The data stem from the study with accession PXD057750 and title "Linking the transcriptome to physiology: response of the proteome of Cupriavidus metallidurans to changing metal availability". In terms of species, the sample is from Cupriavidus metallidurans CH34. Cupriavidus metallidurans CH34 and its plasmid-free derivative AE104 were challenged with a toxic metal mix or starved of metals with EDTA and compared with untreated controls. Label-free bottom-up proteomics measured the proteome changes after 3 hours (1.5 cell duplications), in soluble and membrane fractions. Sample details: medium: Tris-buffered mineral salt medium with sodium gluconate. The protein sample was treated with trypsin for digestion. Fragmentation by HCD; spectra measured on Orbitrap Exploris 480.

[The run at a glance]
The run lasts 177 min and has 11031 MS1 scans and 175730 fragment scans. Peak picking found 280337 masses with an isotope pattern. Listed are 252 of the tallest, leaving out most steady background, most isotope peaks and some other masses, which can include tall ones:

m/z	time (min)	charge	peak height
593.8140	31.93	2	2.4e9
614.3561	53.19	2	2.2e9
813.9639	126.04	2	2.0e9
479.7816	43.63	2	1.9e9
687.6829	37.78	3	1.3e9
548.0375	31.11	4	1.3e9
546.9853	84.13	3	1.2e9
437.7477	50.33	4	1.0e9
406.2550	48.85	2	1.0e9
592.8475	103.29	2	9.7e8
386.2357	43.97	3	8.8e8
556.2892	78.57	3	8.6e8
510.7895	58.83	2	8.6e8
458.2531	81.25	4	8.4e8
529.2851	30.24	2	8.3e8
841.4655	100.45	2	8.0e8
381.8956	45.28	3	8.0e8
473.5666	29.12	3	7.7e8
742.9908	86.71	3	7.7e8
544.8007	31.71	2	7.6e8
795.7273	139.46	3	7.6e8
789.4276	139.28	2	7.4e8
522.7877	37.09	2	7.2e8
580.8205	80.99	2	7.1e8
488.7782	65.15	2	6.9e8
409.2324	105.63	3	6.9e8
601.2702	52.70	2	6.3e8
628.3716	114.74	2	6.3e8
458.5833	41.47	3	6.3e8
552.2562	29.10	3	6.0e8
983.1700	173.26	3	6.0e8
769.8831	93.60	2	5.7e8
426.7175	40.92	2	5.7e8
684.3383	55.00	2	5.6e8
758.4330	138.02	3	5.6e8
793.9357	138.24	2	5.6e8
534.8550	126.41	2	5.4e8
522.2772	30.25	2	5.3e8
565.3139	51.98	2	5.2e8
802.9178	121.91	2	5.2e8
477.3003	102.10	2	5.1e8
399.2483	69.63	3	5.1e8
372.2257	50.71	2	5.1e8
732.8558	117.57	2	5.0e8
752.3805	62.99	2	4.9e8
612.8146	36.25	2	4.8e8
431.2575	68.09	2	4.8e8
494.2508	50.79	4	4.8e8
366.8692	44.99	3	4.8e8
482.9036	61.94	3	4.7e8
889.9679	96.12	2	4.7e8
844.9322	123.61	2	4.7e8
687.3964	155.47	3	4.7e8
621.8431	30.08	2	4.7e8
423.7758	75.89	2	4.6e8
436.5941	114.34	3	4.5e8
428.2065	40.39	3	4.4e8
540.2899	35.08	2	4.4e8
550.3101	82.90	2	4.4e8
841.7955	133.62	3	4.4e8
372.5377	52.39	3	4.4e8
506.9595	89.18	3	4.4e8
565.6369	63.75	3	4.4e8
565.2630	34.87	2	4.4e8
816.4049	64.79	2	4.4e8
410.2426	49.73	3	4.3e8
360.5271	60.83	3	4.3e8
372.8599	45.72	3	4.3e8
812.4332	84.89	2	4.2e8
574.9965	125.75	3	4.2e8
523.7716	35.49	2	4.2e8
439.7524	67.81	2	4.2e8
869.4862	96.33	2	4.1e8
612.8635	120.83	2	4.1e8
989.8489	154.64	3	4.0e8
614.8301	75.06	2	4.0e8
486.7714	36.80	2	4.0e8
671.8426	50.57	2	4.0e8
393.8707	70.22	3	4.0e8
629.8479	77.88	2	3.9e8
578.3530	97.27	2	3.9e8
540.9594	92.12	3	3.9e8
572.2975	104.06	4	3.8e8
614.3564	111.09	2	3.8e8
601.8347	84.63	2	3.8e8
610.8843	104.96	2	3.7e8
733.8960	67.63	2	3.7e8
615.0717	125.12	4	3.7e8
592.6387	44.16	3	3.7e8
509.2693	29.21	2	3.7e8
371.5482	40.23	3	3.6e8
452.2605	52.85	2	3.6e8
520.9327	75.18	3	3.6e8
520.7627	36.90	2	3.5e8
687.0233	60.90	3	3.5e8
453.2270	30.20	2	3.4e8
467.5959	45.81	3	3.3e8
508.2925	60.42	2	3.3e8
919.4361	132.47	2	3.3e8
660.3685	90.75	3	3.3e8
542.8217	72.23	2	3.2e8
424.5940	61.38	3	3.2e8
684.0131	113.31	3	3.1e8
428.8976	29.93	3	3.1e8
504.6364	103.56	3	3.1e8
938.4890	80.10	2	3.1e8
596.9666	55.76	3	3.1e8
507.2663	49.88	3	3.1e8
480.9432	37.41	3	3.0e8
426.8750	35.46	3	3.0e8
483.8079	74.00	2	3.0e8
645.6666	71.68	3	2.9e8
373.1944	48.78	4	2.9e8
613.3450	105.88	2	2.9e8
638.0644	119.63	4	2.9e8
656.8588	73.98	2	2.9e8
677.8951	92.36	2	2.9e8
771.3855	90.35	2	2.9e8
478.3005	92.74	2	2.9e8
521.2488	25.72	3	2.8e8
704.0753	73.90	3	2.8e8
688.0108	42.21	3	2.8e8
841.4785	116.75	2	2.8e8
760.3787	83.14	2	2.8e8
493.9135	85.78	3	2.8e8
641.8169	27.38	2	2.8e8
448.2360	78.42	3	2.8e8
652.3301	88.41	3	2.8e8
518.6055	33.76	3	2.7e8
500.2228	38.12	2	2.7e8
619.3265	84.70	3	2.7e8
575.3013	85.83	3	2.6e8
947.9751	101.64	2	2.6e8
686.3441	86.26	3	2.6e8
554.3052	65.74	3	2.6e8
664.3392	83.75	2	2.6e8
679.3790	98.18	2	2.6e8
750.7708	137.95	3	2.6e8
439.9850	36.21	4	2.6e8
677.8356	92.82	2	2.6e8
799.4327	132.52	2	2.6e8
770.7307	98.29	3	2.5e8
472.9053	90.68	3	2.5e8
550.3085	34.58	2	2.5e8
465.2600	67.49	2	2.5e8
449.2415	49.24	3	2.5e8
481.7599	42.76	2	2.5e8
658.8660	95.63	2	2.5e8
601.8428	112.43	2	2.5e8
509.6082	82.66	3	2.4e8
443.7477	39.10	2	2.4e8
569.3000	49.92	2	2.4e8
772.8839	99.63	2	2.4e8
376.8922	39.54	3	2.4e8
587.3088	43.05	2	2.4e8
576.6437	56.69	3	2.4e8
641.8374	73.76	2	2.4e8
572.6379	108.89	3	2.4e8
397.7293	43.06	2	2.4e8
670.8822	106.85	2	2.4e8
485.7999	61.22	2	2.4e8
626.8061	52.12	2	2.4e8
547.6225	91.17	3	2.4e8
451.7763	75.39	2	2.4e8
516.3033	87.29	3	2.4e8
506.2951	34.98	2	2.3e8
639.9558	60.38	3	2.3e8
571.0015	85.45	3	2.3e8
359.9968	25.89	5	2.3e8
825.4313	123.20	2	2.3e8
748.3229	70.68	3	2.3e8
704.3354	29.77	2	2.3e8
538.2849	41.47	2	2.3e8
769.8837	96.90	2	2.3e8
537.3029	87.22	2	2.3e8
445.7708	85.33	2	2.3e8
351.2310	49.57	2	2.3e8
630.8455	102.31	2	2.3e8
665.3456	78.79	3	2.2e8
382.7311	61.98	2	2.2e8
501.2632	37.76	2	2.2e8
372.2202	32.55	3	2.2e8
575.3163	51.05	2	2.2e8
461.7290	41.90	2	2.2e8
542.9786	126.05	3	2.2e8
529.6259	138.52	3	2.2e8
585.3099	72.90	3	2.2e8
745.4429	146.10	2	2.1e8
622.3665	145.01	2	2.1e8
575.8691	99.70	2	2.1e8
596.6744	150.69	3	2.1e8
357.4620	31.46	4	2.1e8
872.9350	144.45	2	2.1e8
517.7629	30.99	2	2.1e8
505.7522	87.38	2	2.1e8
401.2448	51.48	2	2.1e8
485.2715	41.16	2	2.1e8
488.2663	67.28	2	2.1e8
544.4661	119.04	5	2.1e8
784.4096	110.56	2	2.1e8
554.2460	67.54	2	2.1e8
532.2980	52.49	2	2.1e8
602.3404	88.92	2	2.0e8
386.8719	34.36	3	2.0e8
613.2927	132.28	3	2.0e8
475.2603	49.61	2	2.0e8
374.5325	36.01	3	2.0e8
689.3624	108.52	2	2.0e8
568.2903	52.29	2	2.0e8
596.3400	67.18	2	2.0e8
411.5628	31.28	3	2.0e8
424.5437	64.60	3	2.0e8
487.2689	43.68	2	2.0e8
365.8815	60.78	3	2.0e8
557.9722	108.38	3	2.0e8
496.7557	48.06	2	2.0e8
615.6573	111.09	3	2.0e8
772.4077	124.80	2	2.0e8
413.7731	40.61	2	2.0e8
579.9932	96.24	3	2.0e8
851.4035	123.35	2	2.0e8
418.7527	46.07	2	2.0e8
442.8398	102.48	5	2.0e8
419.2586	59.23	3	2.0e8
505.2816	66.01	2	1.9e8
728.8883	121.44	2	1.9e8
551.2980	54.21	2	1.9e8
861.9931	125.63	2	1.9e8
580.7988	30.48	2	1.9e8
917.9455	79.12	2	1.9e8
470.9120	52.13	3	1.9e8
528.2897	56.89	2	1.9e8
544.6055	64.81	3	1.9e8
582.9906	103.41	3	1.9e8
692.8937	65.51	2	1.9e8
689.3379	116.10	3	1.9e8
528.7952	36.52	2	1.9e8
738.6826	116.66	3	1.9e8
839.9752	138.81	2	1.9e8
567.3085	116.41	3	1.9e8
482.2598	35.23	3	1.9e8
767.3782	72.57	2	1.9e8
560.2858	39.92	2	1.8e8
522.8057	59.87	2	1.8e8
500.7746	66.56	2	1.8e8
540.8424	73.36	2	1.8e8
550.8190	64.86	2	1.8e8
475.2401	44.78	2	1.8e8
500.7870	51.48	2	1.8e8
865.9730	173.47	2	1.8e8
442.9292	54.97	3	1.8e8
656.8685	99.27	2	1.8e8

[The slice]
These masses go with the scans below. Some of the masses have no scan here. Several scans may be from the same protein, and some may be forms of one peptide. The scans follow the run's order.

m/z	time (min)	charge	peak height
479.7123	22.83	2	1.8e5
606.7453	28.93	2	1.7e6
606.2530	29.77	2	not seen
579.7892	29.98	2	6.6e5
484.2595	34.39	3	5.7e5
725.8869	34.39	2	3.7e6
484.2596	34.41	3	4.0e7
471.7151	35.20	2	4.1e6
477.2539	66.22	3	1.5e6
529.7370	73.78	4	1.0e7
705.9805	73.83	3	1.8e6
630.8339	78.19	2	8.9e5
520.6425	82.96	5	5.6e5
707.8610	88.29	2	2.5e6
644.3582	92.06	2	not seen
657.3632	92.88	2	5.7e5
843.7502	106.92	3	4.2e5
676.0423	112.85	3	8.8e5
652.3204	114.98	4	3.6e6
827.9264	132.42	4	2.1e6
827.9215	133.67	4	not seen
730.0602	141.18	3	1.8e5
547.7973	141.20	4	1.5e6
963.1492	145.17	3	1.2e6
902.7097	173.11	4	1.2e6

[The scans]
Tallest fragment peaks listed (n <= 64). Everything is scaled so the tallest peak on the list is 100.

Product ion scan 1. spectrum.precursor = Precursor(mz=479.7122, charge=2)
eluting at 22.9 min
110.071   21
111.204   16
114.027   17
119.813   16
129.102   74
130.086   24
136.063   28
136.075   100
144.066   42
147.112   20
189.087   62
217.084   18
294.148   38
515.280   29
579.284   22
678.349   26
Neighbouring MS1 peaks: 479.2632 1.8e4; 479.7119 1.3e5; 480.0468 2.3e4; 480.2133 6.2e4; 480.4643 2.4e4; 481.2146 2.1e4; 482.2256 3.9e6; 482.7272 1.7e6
Assignments:
129.102  y1-H2O
130.086  y1-NH3
136.075  imm Y
147.112  y1
189.087  a2
217.084  b2
294.148  y2
515.280  y5-CH4SO
579.284  y5
678.349  y6-CH4SO
Best candidate: DTYDAVM(+15.99)K
Probability: 99%
Protein: Isochorismatase hydrolase (Rmet_5311, Q1LCF6)

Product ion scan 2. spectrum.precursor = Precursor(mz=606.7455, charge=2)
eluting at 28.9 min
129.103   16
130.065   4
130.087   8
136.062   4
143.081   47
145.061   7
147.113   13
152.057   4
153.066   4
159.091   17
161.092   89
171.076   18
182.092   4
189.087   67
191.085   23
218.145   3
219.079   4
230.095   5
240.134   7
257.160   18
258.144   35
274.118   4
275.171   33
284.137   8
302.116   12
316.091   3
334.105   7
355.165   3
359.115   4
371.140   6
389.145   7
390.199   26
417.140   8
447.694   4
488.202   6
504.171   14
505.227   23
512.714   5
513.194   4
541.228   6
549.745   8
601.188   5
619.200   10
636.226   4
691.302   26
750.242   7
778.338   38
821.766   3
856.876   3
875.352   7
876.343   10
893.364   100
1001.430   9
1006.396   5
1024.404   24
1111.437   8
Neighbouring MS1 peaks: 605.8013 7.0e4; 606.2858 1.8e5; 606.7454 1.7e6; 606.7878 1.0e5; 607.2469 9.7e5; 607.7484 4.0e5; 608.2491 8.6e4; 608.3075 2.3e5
Assignments:
129.103  y1-H2O
130.087  y1-NH3
147.113  y1
159.091  imm W
161.092  a2
171.076  b2-H2O
189.087  b2
191.085  SM-CO internal
219.079  SM internal
257.160  y2-H2O
258.144  y2-NH3
274.118  SW internal
275.171  y2
302.116  b3-H2O
334.105  SMN(+0.98) internal
389.145  N(+0.98)SW internal
390.199  y3
417.140  b4-H2O
488.202  y4-NH3
504.171  b5-H2O
505.227  y4
691.302  y5
778.338  y6
875.352  y7-H2O
876.343  y7-NH3
893.364  y7
1006.396  y8-H2O
1024.404  y8
1111.437  y9
Best candidate: TSMN(+0.98)SWDDQK
Probability: 99%
Protein: Isochorismatase hydrolase (Rmet_5311, Q1LCF6)

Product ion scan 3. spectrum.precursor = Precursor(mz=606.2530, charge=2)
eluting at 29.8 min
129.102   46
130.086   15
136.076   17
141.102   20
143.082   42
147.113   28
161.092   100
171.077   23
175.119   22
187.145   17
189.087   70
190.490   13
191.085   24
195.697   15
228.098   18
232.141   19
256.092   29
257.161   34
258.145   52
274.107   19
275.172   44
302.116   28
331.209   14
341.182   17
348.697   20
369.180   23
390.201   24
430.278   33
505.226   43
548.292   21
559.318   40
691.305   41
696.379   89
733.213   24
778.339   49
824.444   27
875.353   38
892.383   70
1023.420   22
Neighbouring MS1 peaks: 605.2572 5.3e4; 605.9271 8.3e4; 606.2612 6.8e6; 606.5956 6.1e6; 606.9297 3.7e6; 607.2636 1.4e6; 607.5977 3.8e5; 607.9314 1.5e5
Relative to scan 2, the neutral mass is about 0.98 Da lighter. Shared peaks include scan 2's b2, y1, y2, y3, y4, y5 and y6. Moved by the same mass: scan 2's y7 to 892.383, y8 to 1023.420.
Assignments:
129.102  y1-H2O
130.086  y1-NH3
147.113  y1
161.092  a2
171.077  b2-H2O
189.087  b2
257.161  y2-H2O
258.145  y2-NH3
275.172  y2
302.116  b3-H2O
390.201  y3
505.226  y4
691.305  y5
778.339  y6
875.353  y7-NH3
892.383  y7
1023.420  y8
Best candidate: TSMNSWDDQK
Probability: 99%
Protein: Isochorismatase hydrolase (Rmet_5311, Q1LCF6)

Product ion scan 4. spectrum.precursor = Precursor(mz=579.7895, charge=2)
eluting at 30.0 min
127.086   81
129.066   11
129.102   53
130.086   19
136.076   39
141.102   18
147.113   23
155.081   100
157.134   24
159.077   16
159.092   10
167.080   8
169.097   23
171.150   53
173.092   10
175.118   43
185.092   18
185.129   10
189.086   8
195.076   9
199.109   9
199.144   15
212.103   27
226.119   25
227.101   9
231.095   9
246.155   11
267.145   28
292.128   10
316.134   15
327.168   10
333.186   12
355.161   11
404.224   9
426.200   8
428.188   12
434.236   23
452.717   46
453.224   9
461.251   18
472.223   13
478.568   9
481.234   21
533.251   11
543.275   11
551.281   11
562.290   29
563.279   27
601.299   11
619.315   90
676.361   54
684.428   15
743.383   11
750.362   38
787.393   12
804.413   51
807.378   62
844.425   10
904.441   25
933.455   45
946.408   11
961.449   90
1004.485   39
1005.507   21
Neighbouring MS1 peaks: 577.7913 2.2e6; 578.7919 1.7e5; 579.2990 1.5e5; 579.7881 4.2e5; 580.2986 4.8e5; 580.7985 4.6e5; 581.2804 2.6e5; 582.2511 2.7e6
Assignments:
127.086  a2
155.081  b2
175.118  y1
226.119  b3
246.155  y2
327.168  a4
333.186  y3
355.161  b4
426.200  PAEQ internal
434.236  y4
551.281  y10 2+
563.279  y5
676.361  y6
787.393  y7-NH3
804.413  y7
933.455  y8
Best candidate: GPAEQLETSAR
Probability: 99%
Protein: Isovaleryl CoA dehydrogenase (aidB, Q1LS29)

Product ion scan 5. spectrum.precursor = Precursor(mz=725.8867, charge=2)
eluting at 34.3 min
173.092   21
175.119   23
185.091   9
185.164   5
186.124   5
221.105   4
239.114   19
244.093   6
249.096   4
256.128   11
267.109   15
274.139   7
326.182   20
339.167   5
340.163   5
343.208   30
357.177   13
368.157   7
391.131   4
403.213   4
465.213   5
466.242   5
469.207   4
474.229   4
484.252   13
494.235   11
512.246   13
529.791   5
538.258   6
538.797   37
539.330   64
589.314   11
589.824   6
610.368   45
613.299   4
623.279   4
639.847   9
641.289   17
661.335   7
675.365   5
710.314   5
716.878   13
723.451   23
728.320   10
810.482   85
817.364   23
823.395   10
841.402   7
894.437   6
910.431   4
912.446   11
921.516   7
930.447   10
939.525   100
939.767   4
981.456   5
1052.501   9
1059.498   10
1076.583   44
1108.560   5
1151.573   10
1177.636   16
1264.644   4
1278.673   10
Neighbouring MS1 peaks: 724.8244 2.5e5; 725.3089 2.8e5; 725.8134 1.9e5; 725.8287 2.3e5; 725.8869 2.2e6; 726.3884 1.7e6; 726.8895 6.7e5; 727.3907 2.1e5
Assignments:
173.092  b2
175.119  y1
221.105  TH-H2O internal
239.114  TH internal
249.096  HE-H2O internal
256.128  b3-H2O
267.109  HE internal
274.139  b3
326.182  y3-NH3
340.163  TTH internal
343.208  y3
357.177  b4-H2O
368.157  THE internal
469.207  TTHE internal
484.252  a5
494.235  b5-H2O
512.246  b5
529.791  y10-H2O 2+
538.797  y10 2+
539.330  y5
589.314  y11 2+
610.368  y6
623.279  b6-H2O
639.847  y12 2+
641.289  b6
675.365  y13 2+
710.314  b7-H2O
716.878  precursor-H2O 2+
723.451  y7
728.320  b7
810.482  y8
823.395  b8-H2O
841.402  b8
894.437  b9-H2O
912.446  b9
921.516  y9-H2O
939.525  y9
1076.583  y10
1108.560  b11
1177.636  y11
1278.673  y12
Best candidate: TATTHESLAPVPAR
Probability: 99%
Protein: Isochorismatase hydrolase (Rmet_5311, Q1LCF6)
Likely also present: NEM(+15.99)EIGENNPMR, 2+, precursor 725.31. Ions: b2 244.093, b3 391.131, y3 403.213, y7 817.364, y8 930.447

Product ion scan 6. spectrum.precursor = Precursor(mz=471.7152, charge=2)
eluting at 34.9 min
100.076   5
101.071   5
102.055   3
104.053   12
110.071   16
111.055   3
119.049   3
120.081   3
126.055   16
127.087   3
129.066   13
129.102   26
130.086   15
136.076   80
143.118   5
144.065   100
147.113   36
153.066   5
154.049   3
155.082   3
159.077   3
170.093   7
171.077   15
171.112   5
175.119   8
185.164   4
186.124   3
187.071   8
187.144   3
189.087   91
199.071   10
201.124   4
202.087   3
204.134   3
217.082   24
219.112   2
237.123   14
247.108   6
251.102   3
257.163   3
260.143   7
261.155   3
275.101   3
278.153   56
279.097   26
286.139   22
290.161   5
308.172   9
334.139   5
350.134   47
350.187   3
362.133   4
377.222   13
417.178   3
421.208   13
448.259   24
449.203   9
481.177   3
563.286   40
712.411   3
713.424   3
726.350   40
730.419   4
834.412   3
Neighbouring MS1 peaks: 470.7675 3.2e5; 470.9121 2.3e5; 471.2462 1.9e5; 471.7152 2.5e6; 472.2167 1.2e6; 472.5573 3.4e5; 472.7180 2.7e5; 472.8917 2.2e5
Relative to scan 1, the neutral mass is about 15.99 Da lighter. Recurring here: that scan's b2 and y1. Moved by the same mass: that scan's y2 to 278.153, y5 to 563.286.
Assignments:
104.053  imm M
129.102  y1-H2O
130.086  y1-NH3
136.076  imm Y
143.118  AV-CO internal
147.113  y1
159.077  DA-CO internal
171.112  AV internal
187.071  DA internal
189.087  a2
199.071  b2-H2O
217.082  b2
251.102  YD-CO internal
260.143  y2-H2O
278.153  y2
279.097  YD internal
286.139  DAV internal
350.134  YDA internal
362.133  b3-H2O
377.222  y3
417.178  DAVM internal
448.259  y4
449.203  YDAV internal
563.286  y5
726.350  y6
Best candidate: DTYDAVMK
Probability: 99%
Protein: Isochorismatase hydrolase (Rmet_5311, Q1LCF6)

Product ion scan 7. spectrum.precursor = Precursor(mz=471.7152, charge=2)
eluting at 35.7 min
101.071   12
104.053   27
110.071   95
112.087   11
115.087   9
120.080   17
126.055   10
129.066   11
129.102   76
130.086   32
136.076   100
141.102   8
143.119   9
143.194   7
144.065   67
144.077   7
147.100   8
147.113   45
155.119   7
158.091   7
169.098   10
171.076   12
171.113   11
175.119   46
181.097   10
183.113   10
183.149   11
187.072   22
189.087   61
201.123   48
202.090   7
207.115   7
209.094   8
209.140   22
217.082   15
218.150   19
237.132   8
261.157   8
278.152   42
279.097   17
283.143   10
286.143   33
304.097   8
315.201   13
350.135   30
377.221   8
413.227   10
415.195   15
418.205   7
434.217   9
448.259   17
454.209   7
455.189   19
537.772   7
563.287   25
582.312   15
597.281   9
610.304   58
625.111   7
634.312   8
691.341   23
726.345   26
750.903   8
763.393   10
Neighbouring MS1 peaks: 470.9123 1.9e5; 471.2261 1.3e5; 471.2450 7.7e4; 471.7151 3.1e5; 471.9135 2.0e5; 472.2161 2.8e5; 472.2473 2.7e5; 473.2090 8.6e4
Same precursor as scan 6. Shared peaks include scan 6's b2, y1, y2, y3, y4, y5 and y6.
Assignments:
104.053  imm M
129.102  y1-H2O
130.086  y1-NH3
136.076  imm Y
147.113  y1
189.087  a2
217.082  b2
278.152  y2
350.135  YDA internal
377.221  y3
448.259  y4
563.287  y5
726.345  y6
Best candidate: DTYDAVMK
Probability: 99%
Protein: Isochorismatase hydrolase (Rmet_5311, Q1LCF6)

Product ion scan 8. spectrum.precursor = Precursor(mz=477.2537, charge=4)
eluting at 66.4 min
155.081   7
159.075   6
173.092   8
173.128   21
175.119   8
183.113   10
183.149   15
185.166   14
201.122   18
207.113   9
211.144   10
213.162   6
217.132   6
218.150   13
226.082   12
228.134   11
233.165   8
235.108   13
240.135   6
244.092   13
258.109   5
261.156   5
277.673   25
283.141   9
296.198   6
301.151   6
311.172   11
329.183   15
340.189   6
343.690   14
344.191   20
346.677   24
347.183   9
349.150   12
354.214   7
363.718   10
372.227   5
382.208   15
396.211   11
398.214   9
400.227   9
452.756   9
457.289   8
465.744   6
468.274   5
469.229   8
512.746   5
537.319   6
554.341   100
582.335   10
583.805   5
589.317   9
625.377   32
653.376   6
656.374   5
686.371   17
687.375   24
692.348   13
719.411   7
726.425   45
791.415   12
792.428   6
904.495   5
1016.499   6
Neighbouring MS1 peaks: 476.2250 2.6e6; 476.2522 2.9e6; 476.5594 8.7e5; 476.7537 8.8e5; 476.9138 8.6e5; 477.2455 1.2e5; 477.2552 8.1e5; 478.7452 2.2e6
Assignments:
261.156  y3
346.677  b6 2+
396.211  b7 2+
398.214  y4
452.756  b8 2+
582.335  y6
583.805  b10 2+
653.376  y7
692.348  b6
791.415  b7
904.495  b8
Best candidate: HRPSVDVLFDSAAIHGGK
Probability: 90%
Protein: Protein-glutamate methylesterase/protein-glutamine glutaminase 1 (cheB1, Q1LH11)

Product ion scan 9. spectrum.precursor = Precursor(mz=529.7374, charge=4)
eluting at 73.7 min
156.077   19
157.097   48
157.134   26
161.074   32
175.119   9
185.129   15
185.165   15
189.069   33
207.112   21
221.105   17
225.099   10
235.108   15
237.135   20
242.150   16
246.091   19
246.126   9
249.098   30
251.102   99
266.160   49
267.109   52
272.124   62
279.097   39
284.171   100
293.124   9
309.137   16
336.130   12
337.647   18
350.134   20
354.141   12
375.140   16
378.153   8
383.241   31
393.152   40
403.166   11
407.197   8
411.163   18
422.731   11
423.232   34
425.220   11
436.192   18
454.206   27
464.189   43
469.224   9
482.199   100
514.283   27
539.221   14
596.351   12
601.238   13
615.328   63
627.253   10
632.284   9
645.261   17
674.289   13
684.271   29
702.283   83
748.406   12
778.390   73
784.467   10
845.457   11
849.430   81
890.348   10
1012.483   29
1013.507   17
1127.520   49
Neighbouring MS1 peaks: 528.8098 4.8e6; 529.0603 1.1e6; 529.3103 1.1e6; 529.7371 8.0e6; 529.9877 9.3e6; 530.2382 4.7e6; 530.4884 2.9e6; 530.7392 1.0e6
Assignments:
157.097  GV internal
161.074  GM-CO internal
189.069  GM internal
207.112  AY-CO internal
225.099  HS internal
235.108  AY internal
237.135  VH internal
246.091  GMG internal
249.098  b2-H2O
251.102  DY-CO internal
266.160  y2-H2O
267.109  b2
272.124  GVD internal
279.097  DY internal
284.171  y2
336.130  b3-H2O
350.134  DYA internal
354.141  b3
383.241  y3
393.152  b4-H2O
403.166  MGVD internal
411.163  b4
425.220  y7 2+
454.206  a5
464.189  b5-H2O
469.224  TMVH internal
482.199  b5
514.283  y4
615.328  y5
627.253  b6-H2O
645.261  b6
674.289  a7
684.271  b7-H2O
702.283  b7
778.390  y6
849.430  y7
890.348  b9
1012.483  y8
1127.520  y9
Best candidate: EHSGAYGMGVDYAYTMVHK
Probability: 99%
Protein: Isochorismatase hydrolase (Rmet_5311, Q1LCF6)

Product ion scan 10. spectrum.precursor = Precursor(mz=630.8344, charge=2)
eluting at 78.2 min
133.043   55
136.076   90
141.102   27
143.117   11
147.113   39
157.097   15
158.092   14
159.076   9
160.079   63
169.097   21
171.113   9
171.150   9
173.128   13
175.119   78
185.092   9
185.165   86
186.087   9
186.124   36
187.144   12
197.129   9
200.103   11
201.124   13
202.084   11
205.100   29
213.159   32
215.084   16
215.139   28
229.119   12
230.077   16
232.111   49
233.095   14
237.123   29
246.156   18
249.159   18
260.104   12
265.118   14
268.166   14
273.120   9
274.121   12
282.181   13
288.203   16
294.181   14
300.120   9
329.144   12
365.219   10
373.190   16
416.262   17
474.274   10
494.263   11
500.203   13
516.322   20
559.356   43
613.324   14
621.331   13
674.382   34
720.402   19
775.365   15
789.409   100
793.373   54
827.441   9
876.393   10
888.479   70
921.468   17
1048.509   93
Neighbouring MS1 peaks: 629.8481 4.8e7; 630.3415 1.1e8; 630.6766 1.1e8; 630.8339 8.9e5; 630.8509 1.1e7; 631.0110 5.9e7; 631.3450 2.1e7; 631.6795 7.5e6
Assignments:
133.043  imm C(cam)
158.092  y1-NH3
175.119  y1
185.165  a2
213.159  b2
288.203  y2
373.190  b3
559.356  y5
674.382  y6
789.409  y7
888.479  y8
1048.509  y9
Best candidate: VLC(+57.02)VDDSALIR
Probability: 99%
Protein: Protein-glutamate methylesterase/protein-glutamine glutaminase 1 (cheB1, Q1LH11)

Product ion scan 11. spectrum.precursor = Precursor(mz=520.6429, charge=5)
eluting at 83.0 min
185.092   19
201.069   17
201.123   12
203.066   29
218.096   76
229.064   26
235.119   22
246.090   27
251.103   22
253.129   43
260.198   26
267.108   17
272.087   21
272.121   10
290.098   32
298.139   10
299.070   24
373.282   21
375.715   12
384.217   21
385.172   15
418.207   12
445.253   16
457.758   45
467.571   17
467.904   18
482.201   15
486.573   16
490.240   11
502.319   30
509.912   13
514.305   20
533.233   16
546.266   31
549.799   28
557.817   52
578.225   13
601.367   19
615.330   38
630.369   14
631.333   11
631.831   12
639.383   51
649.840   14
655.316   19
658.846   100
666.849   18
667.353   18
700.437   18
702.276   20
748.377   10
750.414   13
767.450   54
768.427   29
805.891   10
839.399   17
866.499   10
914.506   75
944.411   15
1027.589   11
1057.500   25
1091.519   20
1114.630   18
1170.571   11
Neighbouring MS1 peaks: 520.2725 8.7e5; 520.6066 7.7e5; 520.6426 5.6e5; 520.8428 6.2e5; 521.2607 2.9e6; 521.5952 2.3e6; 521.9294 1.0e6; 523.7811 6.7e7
Assignments:
267.108  b2
384.217  y6 2+
445.253  y4
482.201  b5
549.799  y9 2+
630.369  y5
631.333  y10 2+
631.831  y10 2+ isotope
666.849  y11 2+
667.353  y11 2+ isotope
702.276  b7
748.377  y12 2+
750.414  y6-NH3
805.891  y13 2+
866.499  y7
Best candidate: EHSGAYGMGVDYAYTMVHK(+57.02)AAQR
Probability: 40%
Protein: Isochorismatase hydrolase (Rmet_5311, Q1LCF6), if the peptide is right

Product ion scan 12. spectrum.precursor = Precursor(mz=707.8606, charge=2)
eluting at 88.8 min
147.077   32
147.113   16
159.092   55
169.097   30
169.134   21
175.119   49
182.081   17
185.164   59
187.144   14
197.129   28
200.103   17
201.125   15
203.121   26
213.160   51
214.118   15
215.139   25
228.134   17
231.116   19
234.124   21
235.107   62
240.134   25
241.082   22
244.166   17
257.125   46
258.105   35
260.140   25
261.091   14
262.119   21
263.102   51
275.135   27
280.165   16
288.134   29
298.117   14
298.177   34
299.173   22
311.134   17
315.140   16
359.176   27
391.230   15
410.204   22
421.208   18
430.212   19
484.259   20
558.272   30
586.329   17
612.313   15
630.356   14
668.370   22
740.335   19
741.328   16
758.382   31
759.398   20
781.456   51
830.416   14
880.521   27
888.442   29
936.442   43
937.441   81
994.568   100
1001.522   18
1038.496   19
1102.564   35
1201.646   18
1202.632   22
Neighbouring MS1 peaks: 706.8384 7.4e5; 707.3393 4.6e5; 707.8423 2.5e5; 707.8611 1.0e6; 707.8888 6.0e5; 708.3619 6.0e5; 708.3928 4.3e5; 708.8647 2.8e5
Assignments:
147.077  y1
159.092  imm W
203.121  a2
231.116  b2
257.125  y2-H2O
258.105  y2-NH3
275.135  y2
359.176  b3
430.212  b4
558.272  b6
758.382  y6
Best candidate: MVQAGAVPVTWQQ
Probability: 99%
Protein: Isochorismatase hydrolase (Rmet_5311, Q1LCF6)

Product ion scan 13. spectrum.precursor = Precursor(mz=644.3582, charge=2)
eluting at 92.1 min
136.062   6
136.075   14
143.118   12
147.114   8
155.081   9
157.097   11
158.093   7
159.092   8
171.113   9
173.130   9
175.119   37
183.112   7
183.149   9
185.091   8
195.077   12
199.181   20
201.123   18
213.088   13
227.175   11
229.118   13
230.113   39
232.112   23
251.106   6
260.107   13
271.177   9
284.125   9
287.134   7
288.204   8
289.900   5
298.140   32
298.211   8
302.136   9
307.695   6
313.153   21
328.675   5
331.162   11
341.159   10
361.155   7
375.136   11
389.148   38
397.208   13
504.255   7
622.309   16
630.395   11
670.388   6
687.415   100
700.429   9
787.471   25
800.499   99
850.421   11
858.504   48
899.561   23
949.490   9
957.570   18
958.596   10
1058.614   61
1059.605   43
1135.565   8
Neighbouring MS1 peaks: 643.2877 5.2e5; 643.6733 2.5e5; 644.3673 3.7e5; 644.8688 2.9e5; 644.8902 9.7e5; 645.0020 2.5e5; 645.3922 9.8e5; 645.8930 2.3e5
Assignments:
143.118  IG-CO internal
158.093  y1-NH3
171.113  IG internal
175.119  y1
199.181  LL-CO internal
201.123  a2
227.175  LL internal
229.118  b2
232.112  C(+57.02)V-CO internal
260.107  C(+57.02)V internal
271.177  y2-NH3
287.134  GSAA internal
288.204  y2
298.211  ALL internal
361.155  a3
375.136  DC(+57.02)V internal
389.148  b3
630.395  y6
670.388  y7-NH3
687.415  y7
800.499  y8
899.561  y9
1059.605  y10
Best candidate: LDC(+57.02)VIGSAALLR
Probability: 99%
Protein: Isovaleryl CoA dehydrogenase (aidB, Q1LS29)
Likely also present: TQTVASALEVLR, 2+, precursor 644.37. Ions: b2 230.113, b3 331.162, y7 787.471, y8 858.504, y9 957.570, y10 1058.614

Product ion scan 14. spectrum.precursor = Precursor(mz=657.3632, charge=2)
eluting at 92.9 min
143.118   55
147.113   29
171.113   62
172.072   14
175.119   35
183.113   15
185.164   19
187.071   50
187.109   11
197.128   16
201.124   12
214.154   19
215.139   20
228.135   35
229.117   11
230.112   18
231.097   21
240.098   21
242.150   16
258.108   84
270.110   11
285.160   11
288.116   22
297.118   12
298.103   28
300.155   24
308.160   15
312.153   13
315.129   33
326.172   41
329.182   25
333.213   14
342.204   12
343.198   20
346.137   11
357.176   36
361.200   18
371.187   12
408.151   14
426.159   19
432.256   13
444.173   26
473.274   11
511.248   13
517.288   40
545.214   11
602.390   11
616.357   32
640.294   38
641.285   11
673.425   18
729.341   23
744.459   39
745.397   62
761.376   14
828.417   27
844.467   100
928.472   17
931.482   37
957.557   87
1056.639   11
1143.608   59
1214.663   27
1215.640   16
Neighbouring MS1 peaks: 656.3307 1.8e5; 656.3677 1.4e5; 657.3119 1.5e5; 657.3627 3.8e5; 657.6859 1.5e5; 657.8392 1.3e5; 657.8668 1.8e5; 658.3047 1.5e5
Assignments:
143.118  a2
171.113  b2
175.119  y1
228.135  b3
240.098  AGE-H2O internal
258.108  AGE internal
300.155  GEI internal
329.182  a4
342.204  EIV internal
357.176  b4
361.200  y2
517.288  y4
616.357  y5
745.397  y6
844.467  y7
957.557  y8
1143.608  y10
1214.663  y11
Best candidate: VAGEIVEVGVWR
Probability: 99%
Protein: Methyltransferase (Rmet_5242, Q1LCM5)

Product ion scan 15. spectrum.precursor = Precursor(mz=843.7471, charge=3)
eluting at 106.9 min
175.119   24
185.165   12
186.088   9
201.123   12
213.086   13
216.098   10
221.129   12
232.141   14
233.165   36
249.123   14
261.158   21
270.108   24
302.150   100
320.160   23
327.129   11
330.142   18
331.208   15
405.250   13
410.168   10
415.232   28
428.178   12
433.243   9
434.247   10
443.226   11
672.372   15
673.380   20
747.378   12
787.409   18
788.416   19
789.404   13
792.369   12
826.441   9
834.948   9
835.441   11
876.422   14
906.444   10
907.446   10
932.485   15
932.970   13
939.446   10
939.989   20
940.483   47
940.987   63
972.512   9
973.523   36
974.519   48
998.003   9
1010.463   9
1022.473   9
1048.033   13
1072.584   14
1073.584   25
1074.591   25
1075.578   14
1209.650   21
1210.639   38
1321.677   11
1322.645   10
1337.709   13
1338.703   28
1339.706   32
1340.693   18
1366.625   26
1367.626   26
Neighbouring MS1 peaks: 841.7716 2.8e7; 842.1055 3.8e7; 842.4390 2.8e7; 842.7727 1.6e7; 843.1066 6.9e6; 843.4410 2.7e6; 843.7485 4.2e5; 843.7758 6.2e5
Assignments:
175.119  y1
302.150  a3
330.142  b3
415.232  a4
443.226  b4
792.369  y7
1366.625  y12
1367.626  y12 isotope
Best candidate: NSQLIIIDHQ(+0.98)PQMAFGVQSMDR
Probability: 35%
Other possibilities: NSQLIIIDHQPQ(+0.98)MAFGVQSMDR 15%; NSQLIIIDHQPQMAFGVQSMDR isolated at M+1 10%
Protein: Isochorismatase hydrolase (Rmet_5311, Q1LCF6), if the peptide is right

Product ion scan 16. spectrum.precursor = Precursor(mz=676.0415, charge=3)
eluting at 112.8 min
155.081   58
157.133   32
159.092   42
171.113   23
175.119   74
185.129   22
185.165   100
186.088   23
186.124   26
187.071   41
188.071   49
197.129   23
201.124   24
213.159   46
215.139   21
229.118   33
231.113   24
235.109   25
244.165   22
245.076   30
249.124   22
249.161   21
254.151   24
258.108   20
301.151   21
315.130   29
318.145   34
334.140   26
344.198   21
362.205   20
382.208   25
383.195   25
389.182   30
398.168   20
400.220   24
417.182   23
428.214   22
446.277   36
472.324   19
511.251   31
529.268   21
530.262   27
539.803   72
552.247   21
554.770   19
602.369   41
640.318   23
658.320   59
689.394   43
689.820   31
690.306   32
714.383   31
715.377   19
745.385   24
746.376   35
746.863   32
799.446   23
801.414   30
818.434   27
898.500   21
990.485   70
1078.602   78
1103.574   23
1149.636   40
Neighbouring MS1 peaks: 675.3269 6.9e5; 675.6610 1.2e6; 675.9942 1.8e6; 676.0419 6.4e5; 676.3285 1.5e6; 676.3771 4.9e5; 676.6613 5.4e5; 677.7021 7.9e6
Assignments:
175.119  y1
185.165  a2
213.159  b2
318.145  PGY internal
389.182  PGYA internal
398.168  YAY internal
472.324  y4
511.251  YAYI internal
539.803  y10 2+
552.247  PGYAY internal
1078.602  y10
1149.636  y11
Best candidate: VLPGYAYIAPGDSHLLLAR
Probability: 90%
Protein: Protein-glutamate methylesterase/protein-glutamine glutaminase 1 (cheB1, Q1LH11)
Likely also present: YDSTLDEVLGDESGVTGLR, 3+, precursor 675.99. Ions: y7 689.394, y8 818.434, y10 990.485, y11 1103.574

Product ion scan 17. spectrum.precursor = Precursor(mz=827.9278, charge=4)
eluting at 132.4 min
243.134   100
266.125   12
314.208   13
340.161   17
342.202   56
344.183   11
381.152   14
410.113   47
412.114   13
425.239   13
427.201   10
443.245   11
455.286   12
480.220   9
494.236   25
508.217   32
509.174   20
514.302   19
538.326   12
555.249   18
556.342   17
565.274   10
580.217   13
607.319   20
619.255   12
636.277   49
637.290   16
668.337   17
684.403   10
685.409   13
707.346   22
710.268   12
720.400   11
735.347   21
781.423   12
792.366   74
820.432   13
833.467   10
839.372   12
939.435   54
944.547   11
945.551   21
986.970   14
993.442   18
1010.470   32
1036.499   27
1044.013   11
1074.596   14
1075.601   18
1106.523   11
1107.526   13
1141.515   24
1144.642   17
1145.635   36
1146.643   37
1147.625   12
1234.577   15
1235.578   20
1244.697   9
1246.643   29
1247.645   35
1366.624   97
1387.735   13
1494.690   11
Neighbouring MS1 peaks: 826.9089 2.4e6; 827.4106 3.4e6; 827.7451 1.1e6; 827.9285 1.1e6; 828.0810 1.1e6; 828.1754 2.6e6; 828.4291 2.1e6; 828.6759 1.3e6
Assignments:
243.134  b2
266.125  HQ internal
314.208  a3
340.161  PQN internal
342.202  b3
381.152  DHQ internal
455.286  b4
508.217  y4
538.326  b5-H2O
555.249  PQNSQ internal
619.255  y5-NH3
636.277  y5
668.337  PQNSQL internal
735.347  y6
792.366  y7
939.435  y8
986.970  y17 2+
993.442  y9-NH3
1010.470  y9
1141.515  y10
1366.624  y12
1494.690  y13
Best candidate: LEVLTPQNSQLIIIDHQPQMAFGVQSMDR
Probability: 99%
Protein: Isochorismatase hydrolase (Rmet_5311, Q1LCF6)
Likely also present: GVDAHPFDPGLQPISELAAAGFDR, 3+, precursor 827.41. Ions: b5 480.220, y4 494.236, y5 565.274, y7 707.346, y8 820.432, b8 839.372, y10 1036.499, b11 1106.523, y12 1246.643

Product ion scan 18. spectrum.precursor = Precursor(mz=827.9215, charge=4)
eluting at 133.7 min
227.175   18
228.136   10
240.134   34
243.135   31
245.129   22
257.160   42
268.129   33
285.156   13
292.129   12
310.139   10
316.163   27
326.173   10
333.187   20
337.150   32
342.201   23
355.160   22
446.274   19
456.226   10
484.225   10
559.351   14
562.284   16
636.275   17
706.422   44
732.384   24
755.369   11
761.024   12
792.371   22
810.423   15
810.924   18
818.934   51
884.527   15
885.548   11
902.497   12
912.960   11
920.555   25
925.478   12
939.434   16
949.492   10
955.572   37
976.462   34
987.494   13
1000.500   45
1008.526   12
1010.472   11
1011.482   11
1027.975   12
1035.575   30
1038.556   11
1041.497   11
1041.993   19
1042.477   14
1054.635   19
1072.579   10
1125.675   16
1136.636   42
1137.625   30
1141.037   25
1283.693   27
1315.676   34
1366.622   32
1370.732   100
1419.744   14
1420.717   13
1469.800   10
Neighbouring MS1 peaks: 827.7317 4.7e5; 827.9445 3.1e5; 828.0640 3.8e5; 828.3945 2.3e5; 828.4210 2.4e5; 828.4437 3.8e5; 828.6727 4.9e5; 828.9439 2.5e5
The same precursor as scan 17. The peaks in common include that scan's b2, b3, y5, y7, y8, y9 and y12.
Assignments:
243.135  b2
342.201  b3
636.275  y5
792.371  y7
939.434  y8
1010.472  y9
1011.482  y9 isotope
1366.622  y12
Best candidate: LEVLTPQNSQLIIIDHQPQMAFGVQSMDR
Probability: 90%
Protein: Isochorismatase hydrolase (Rmet_5311, Q1LCF6)

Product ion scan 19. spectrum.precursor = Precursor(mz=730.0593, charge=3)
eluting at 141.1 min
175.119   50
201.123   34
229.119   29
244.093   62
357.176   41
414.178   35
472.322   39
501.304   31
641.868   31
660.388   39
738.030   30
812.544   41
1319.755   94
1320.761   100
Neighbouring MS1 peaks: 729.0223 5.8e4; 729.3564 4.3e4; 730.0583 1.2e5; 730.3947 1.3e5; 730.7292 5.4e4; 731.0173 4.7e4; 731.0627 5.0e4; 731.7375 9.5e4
Assignments:
175.119  y1
201.123  a2
229.119  b2
244.093  DQ internal
357.176  b3
414.178  EFH internal
472.322  y4
660.388  y11 2+
812.544  y7
1319.755  y11
1320.761  y11 isotope
Best candidate: IDQVEFHPSWHNLLALLR
Probability: 90%
Protein: Isovaleryl CoA dehydrogenase (aidB, Q1LS29)

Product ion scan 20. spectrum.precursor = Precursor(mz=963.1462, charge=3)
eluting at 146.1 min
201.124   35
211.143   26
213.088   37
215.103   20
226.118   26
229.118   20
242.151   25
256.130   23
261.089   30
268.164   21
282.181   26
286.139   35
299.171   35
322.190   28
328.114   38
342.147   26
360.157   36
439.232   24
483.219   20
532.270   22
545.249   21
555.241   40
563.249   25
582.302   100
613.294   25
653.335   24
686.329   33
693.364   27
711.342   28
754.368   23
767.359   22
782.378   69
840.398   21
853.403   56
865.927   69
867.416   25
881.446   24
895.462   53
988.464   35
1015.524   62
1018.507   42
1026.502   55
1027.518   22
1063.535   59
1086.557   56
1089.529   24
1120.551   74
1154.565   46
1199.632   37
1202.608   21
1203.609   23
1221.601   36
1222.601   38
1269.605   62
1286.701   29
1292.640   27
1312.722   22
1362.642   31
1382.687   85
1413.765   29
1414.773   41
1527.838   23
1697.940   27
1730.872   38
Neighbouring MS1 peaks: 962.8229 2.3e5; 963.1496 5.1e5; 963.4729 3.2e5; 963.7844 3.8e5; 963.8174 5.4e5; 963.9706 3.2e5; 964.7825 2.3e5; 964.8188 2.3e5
Assignments:
439.232  y3
653.335  y5
865.927  y15 2+
881.446  y7
1018.507  y8
1026.502  b10-H2O
1089.529  y9
1202.608  y10
1203.609  y10 isotope
1362.642  y11
1730.872  y15
Best candidate: GIFPDDTLQGLPASIC(+57.02)LAHIDVDTYR
Probability: 90%
Protein: Methyltransferase (Rmet_5242, Q1LCM5)

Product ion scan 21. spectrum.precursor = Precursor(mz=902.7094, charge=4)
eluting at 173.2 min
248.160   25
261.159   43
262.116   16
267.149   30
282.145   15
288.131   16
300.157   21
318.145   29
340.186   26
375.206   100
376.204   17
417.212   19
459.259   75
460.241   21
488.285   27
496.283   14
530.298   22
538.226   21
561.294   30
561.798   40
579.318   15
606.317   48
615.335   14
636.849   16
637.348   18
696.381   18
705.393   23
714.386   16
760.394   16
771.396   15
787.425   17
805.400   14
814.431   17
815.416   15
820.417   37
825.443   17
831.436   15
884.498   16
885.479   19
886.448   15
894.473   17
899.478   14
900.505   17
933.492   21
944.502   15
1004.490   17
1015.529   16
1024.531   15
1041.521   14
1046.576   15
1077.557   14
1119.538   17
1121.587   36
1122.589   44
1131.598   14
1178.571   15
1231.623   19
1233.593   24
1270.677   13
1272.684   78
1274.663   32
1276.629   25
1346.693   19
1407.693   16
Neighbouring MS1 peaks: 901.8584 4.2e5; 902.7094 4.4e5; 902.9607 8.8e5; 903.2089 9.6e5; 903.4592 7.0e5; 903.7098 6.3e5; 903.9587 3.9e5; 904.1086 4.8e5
Assignments:
248.160  y2
261.159  b2
282.145  PTT-H2O internal
300.157  PTT internal
340.186  PEL internal
375.206  b3
459.259  y4
488.285  b4
579.318  y10-H2O 2+
606.317  y5
615.335  PTTITT internal
636.849  y11 2+
637.348  y11 2+ isotope
705.393  y6
760.394  y13-NH3 2+
787.425  b7
820.417  y7
900.505  b8
933.492  y8
1046.576  y9
1272.684  y11
Best candidate: IFNIPTTITTVESESFSGFTYPELLDVFPNTK
Probability: 90%
Protein: Isochorismatase hydrolase (Rmet_5311, Q1LCF6)

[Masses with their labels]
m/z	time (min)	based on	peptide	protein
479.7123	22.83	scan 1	DTYDAVM(+15.99)K	Isochorismatase hydrolase (Q1LCF6)
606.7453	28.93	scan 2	TSMN(+0.98)SWDDQK	Isochorismatase hydrolase (Q1LCF6)
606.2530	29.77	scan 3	TSMNSWDDQK	Isochorismatase hydrolase (Q1LCF6)
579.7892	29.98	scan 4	GPAEQLETSAR	aidB
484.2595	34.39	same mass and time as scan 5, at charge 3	TATTHESLAPVPAR	Isochorismatase hydrolase (Q1LCF6)
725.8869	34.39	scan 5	TATTHESLAPVPAR	Isochorismatase hydrolase (Q1LCF6)
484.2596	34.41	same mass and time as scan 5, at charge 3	TATTHESLAPVPAR	Isochorismatase hydrolase (Q1LCF6)
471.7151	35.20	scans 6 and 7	DTYDAVMK	Isochorismatase hydrolase (Q1LCF6)
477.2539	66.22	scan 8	HRPSVDVLFDSAAIHGGK	cheB1
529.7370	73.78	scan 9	EHSGAYGMGVDYAYTMVHK	Isochorismatase hydrolase (Q1LCF6)
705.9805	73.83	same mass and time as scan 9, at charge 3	EHSGAYGMGVDYAYTMVHK	Isochorismatase hydrolase (Q1LCF6)
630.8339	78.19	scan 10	VLC(+57.02)VDDSALIR	cheB1
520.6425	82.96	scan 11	EHSGAYGMGVDYAYTMVHK(+57.02)AAQR (only a guess)	Isochorismatase hydrolase (Q1LCF6), if the peptide is right
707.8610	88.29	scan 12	MVQAGAVPVTWQQ	Isochorismatase hydrolase (Q1LCF6)
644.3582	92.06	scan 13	LDC(+57.02)VIGSAALLR	aidB
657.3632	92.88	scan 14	VAGEIVEVGVWR	Methyltransferase (Q1LCM5)
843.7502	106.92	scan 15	NSQLIIIDHQ(+0.98)PQMAFGVQSMDR (only a guess)	Isochorismatase hydrolase (Q1LCF6), if the peptide is right
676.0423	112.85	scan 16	VLPGYAYIAPGDSHLLLAR	cheB1
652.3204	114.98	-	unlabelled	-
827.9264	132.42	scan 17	LEVLTPQNSQLIIIDHQPQMAFGVQSMDR	Isochorismatase hydrolase (Q1LCF6)
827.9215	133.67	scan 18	LEVLTPQNSQLIIIDHQPQMAFGVQSMDR	Isochorismatase hydrolase (Q1LCF6)
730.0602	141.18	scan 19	IDQVEFHPSWHNLLALLR	aidB
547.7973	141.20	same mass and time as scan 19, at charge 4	IDQVEFHPSWHNLLALLR	aidB
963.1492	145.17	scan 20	GIFPDDTLQGLPASIC(+57.02)LAHIDVDTYR	Methyltransferase (Q1LCM5)
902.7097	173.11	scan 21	IFNIPTTITTVESESFSGFTYPELLDVFPNTK	Isochorismatase hydrolase (Q1LCF6)

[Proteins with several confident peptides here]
- Scans 1, 2, 3, 5, 6, 7, 9, 12, 17, 18 and 21: 7 peptides of Isochorismatase hydrolase (Rmet_5311, Q1LCF6). These scans cover residues 6-34, 50-81, 86-95, 156-168, 181-188, 192-210 and 215-228 of its 228 residues. Scans 11 and 15 may belong here too.
- Scans 4, 13 and 19: 3 peptides of Isovaleryl CoA dehydrogenase (aidB, Q1LS29). These scans cover residues 88-105, 314-325 and 491-501 of its 561 residues.
- Scans 8, 10 and 16: 3 peptides of Protein-glutamate methylesterase/protein-glutamine glutaminase 1 (cheB1, Q1LH11). These scans cover residues 8-18, 226-244 and 262-279 of its 357 residues.
- Scans 14 and 20: 2 peptides of Methyltransferase (Rmet_5242, Q1LCM5). These scans cover residues 86-97 and 162-187 of its 254 residues.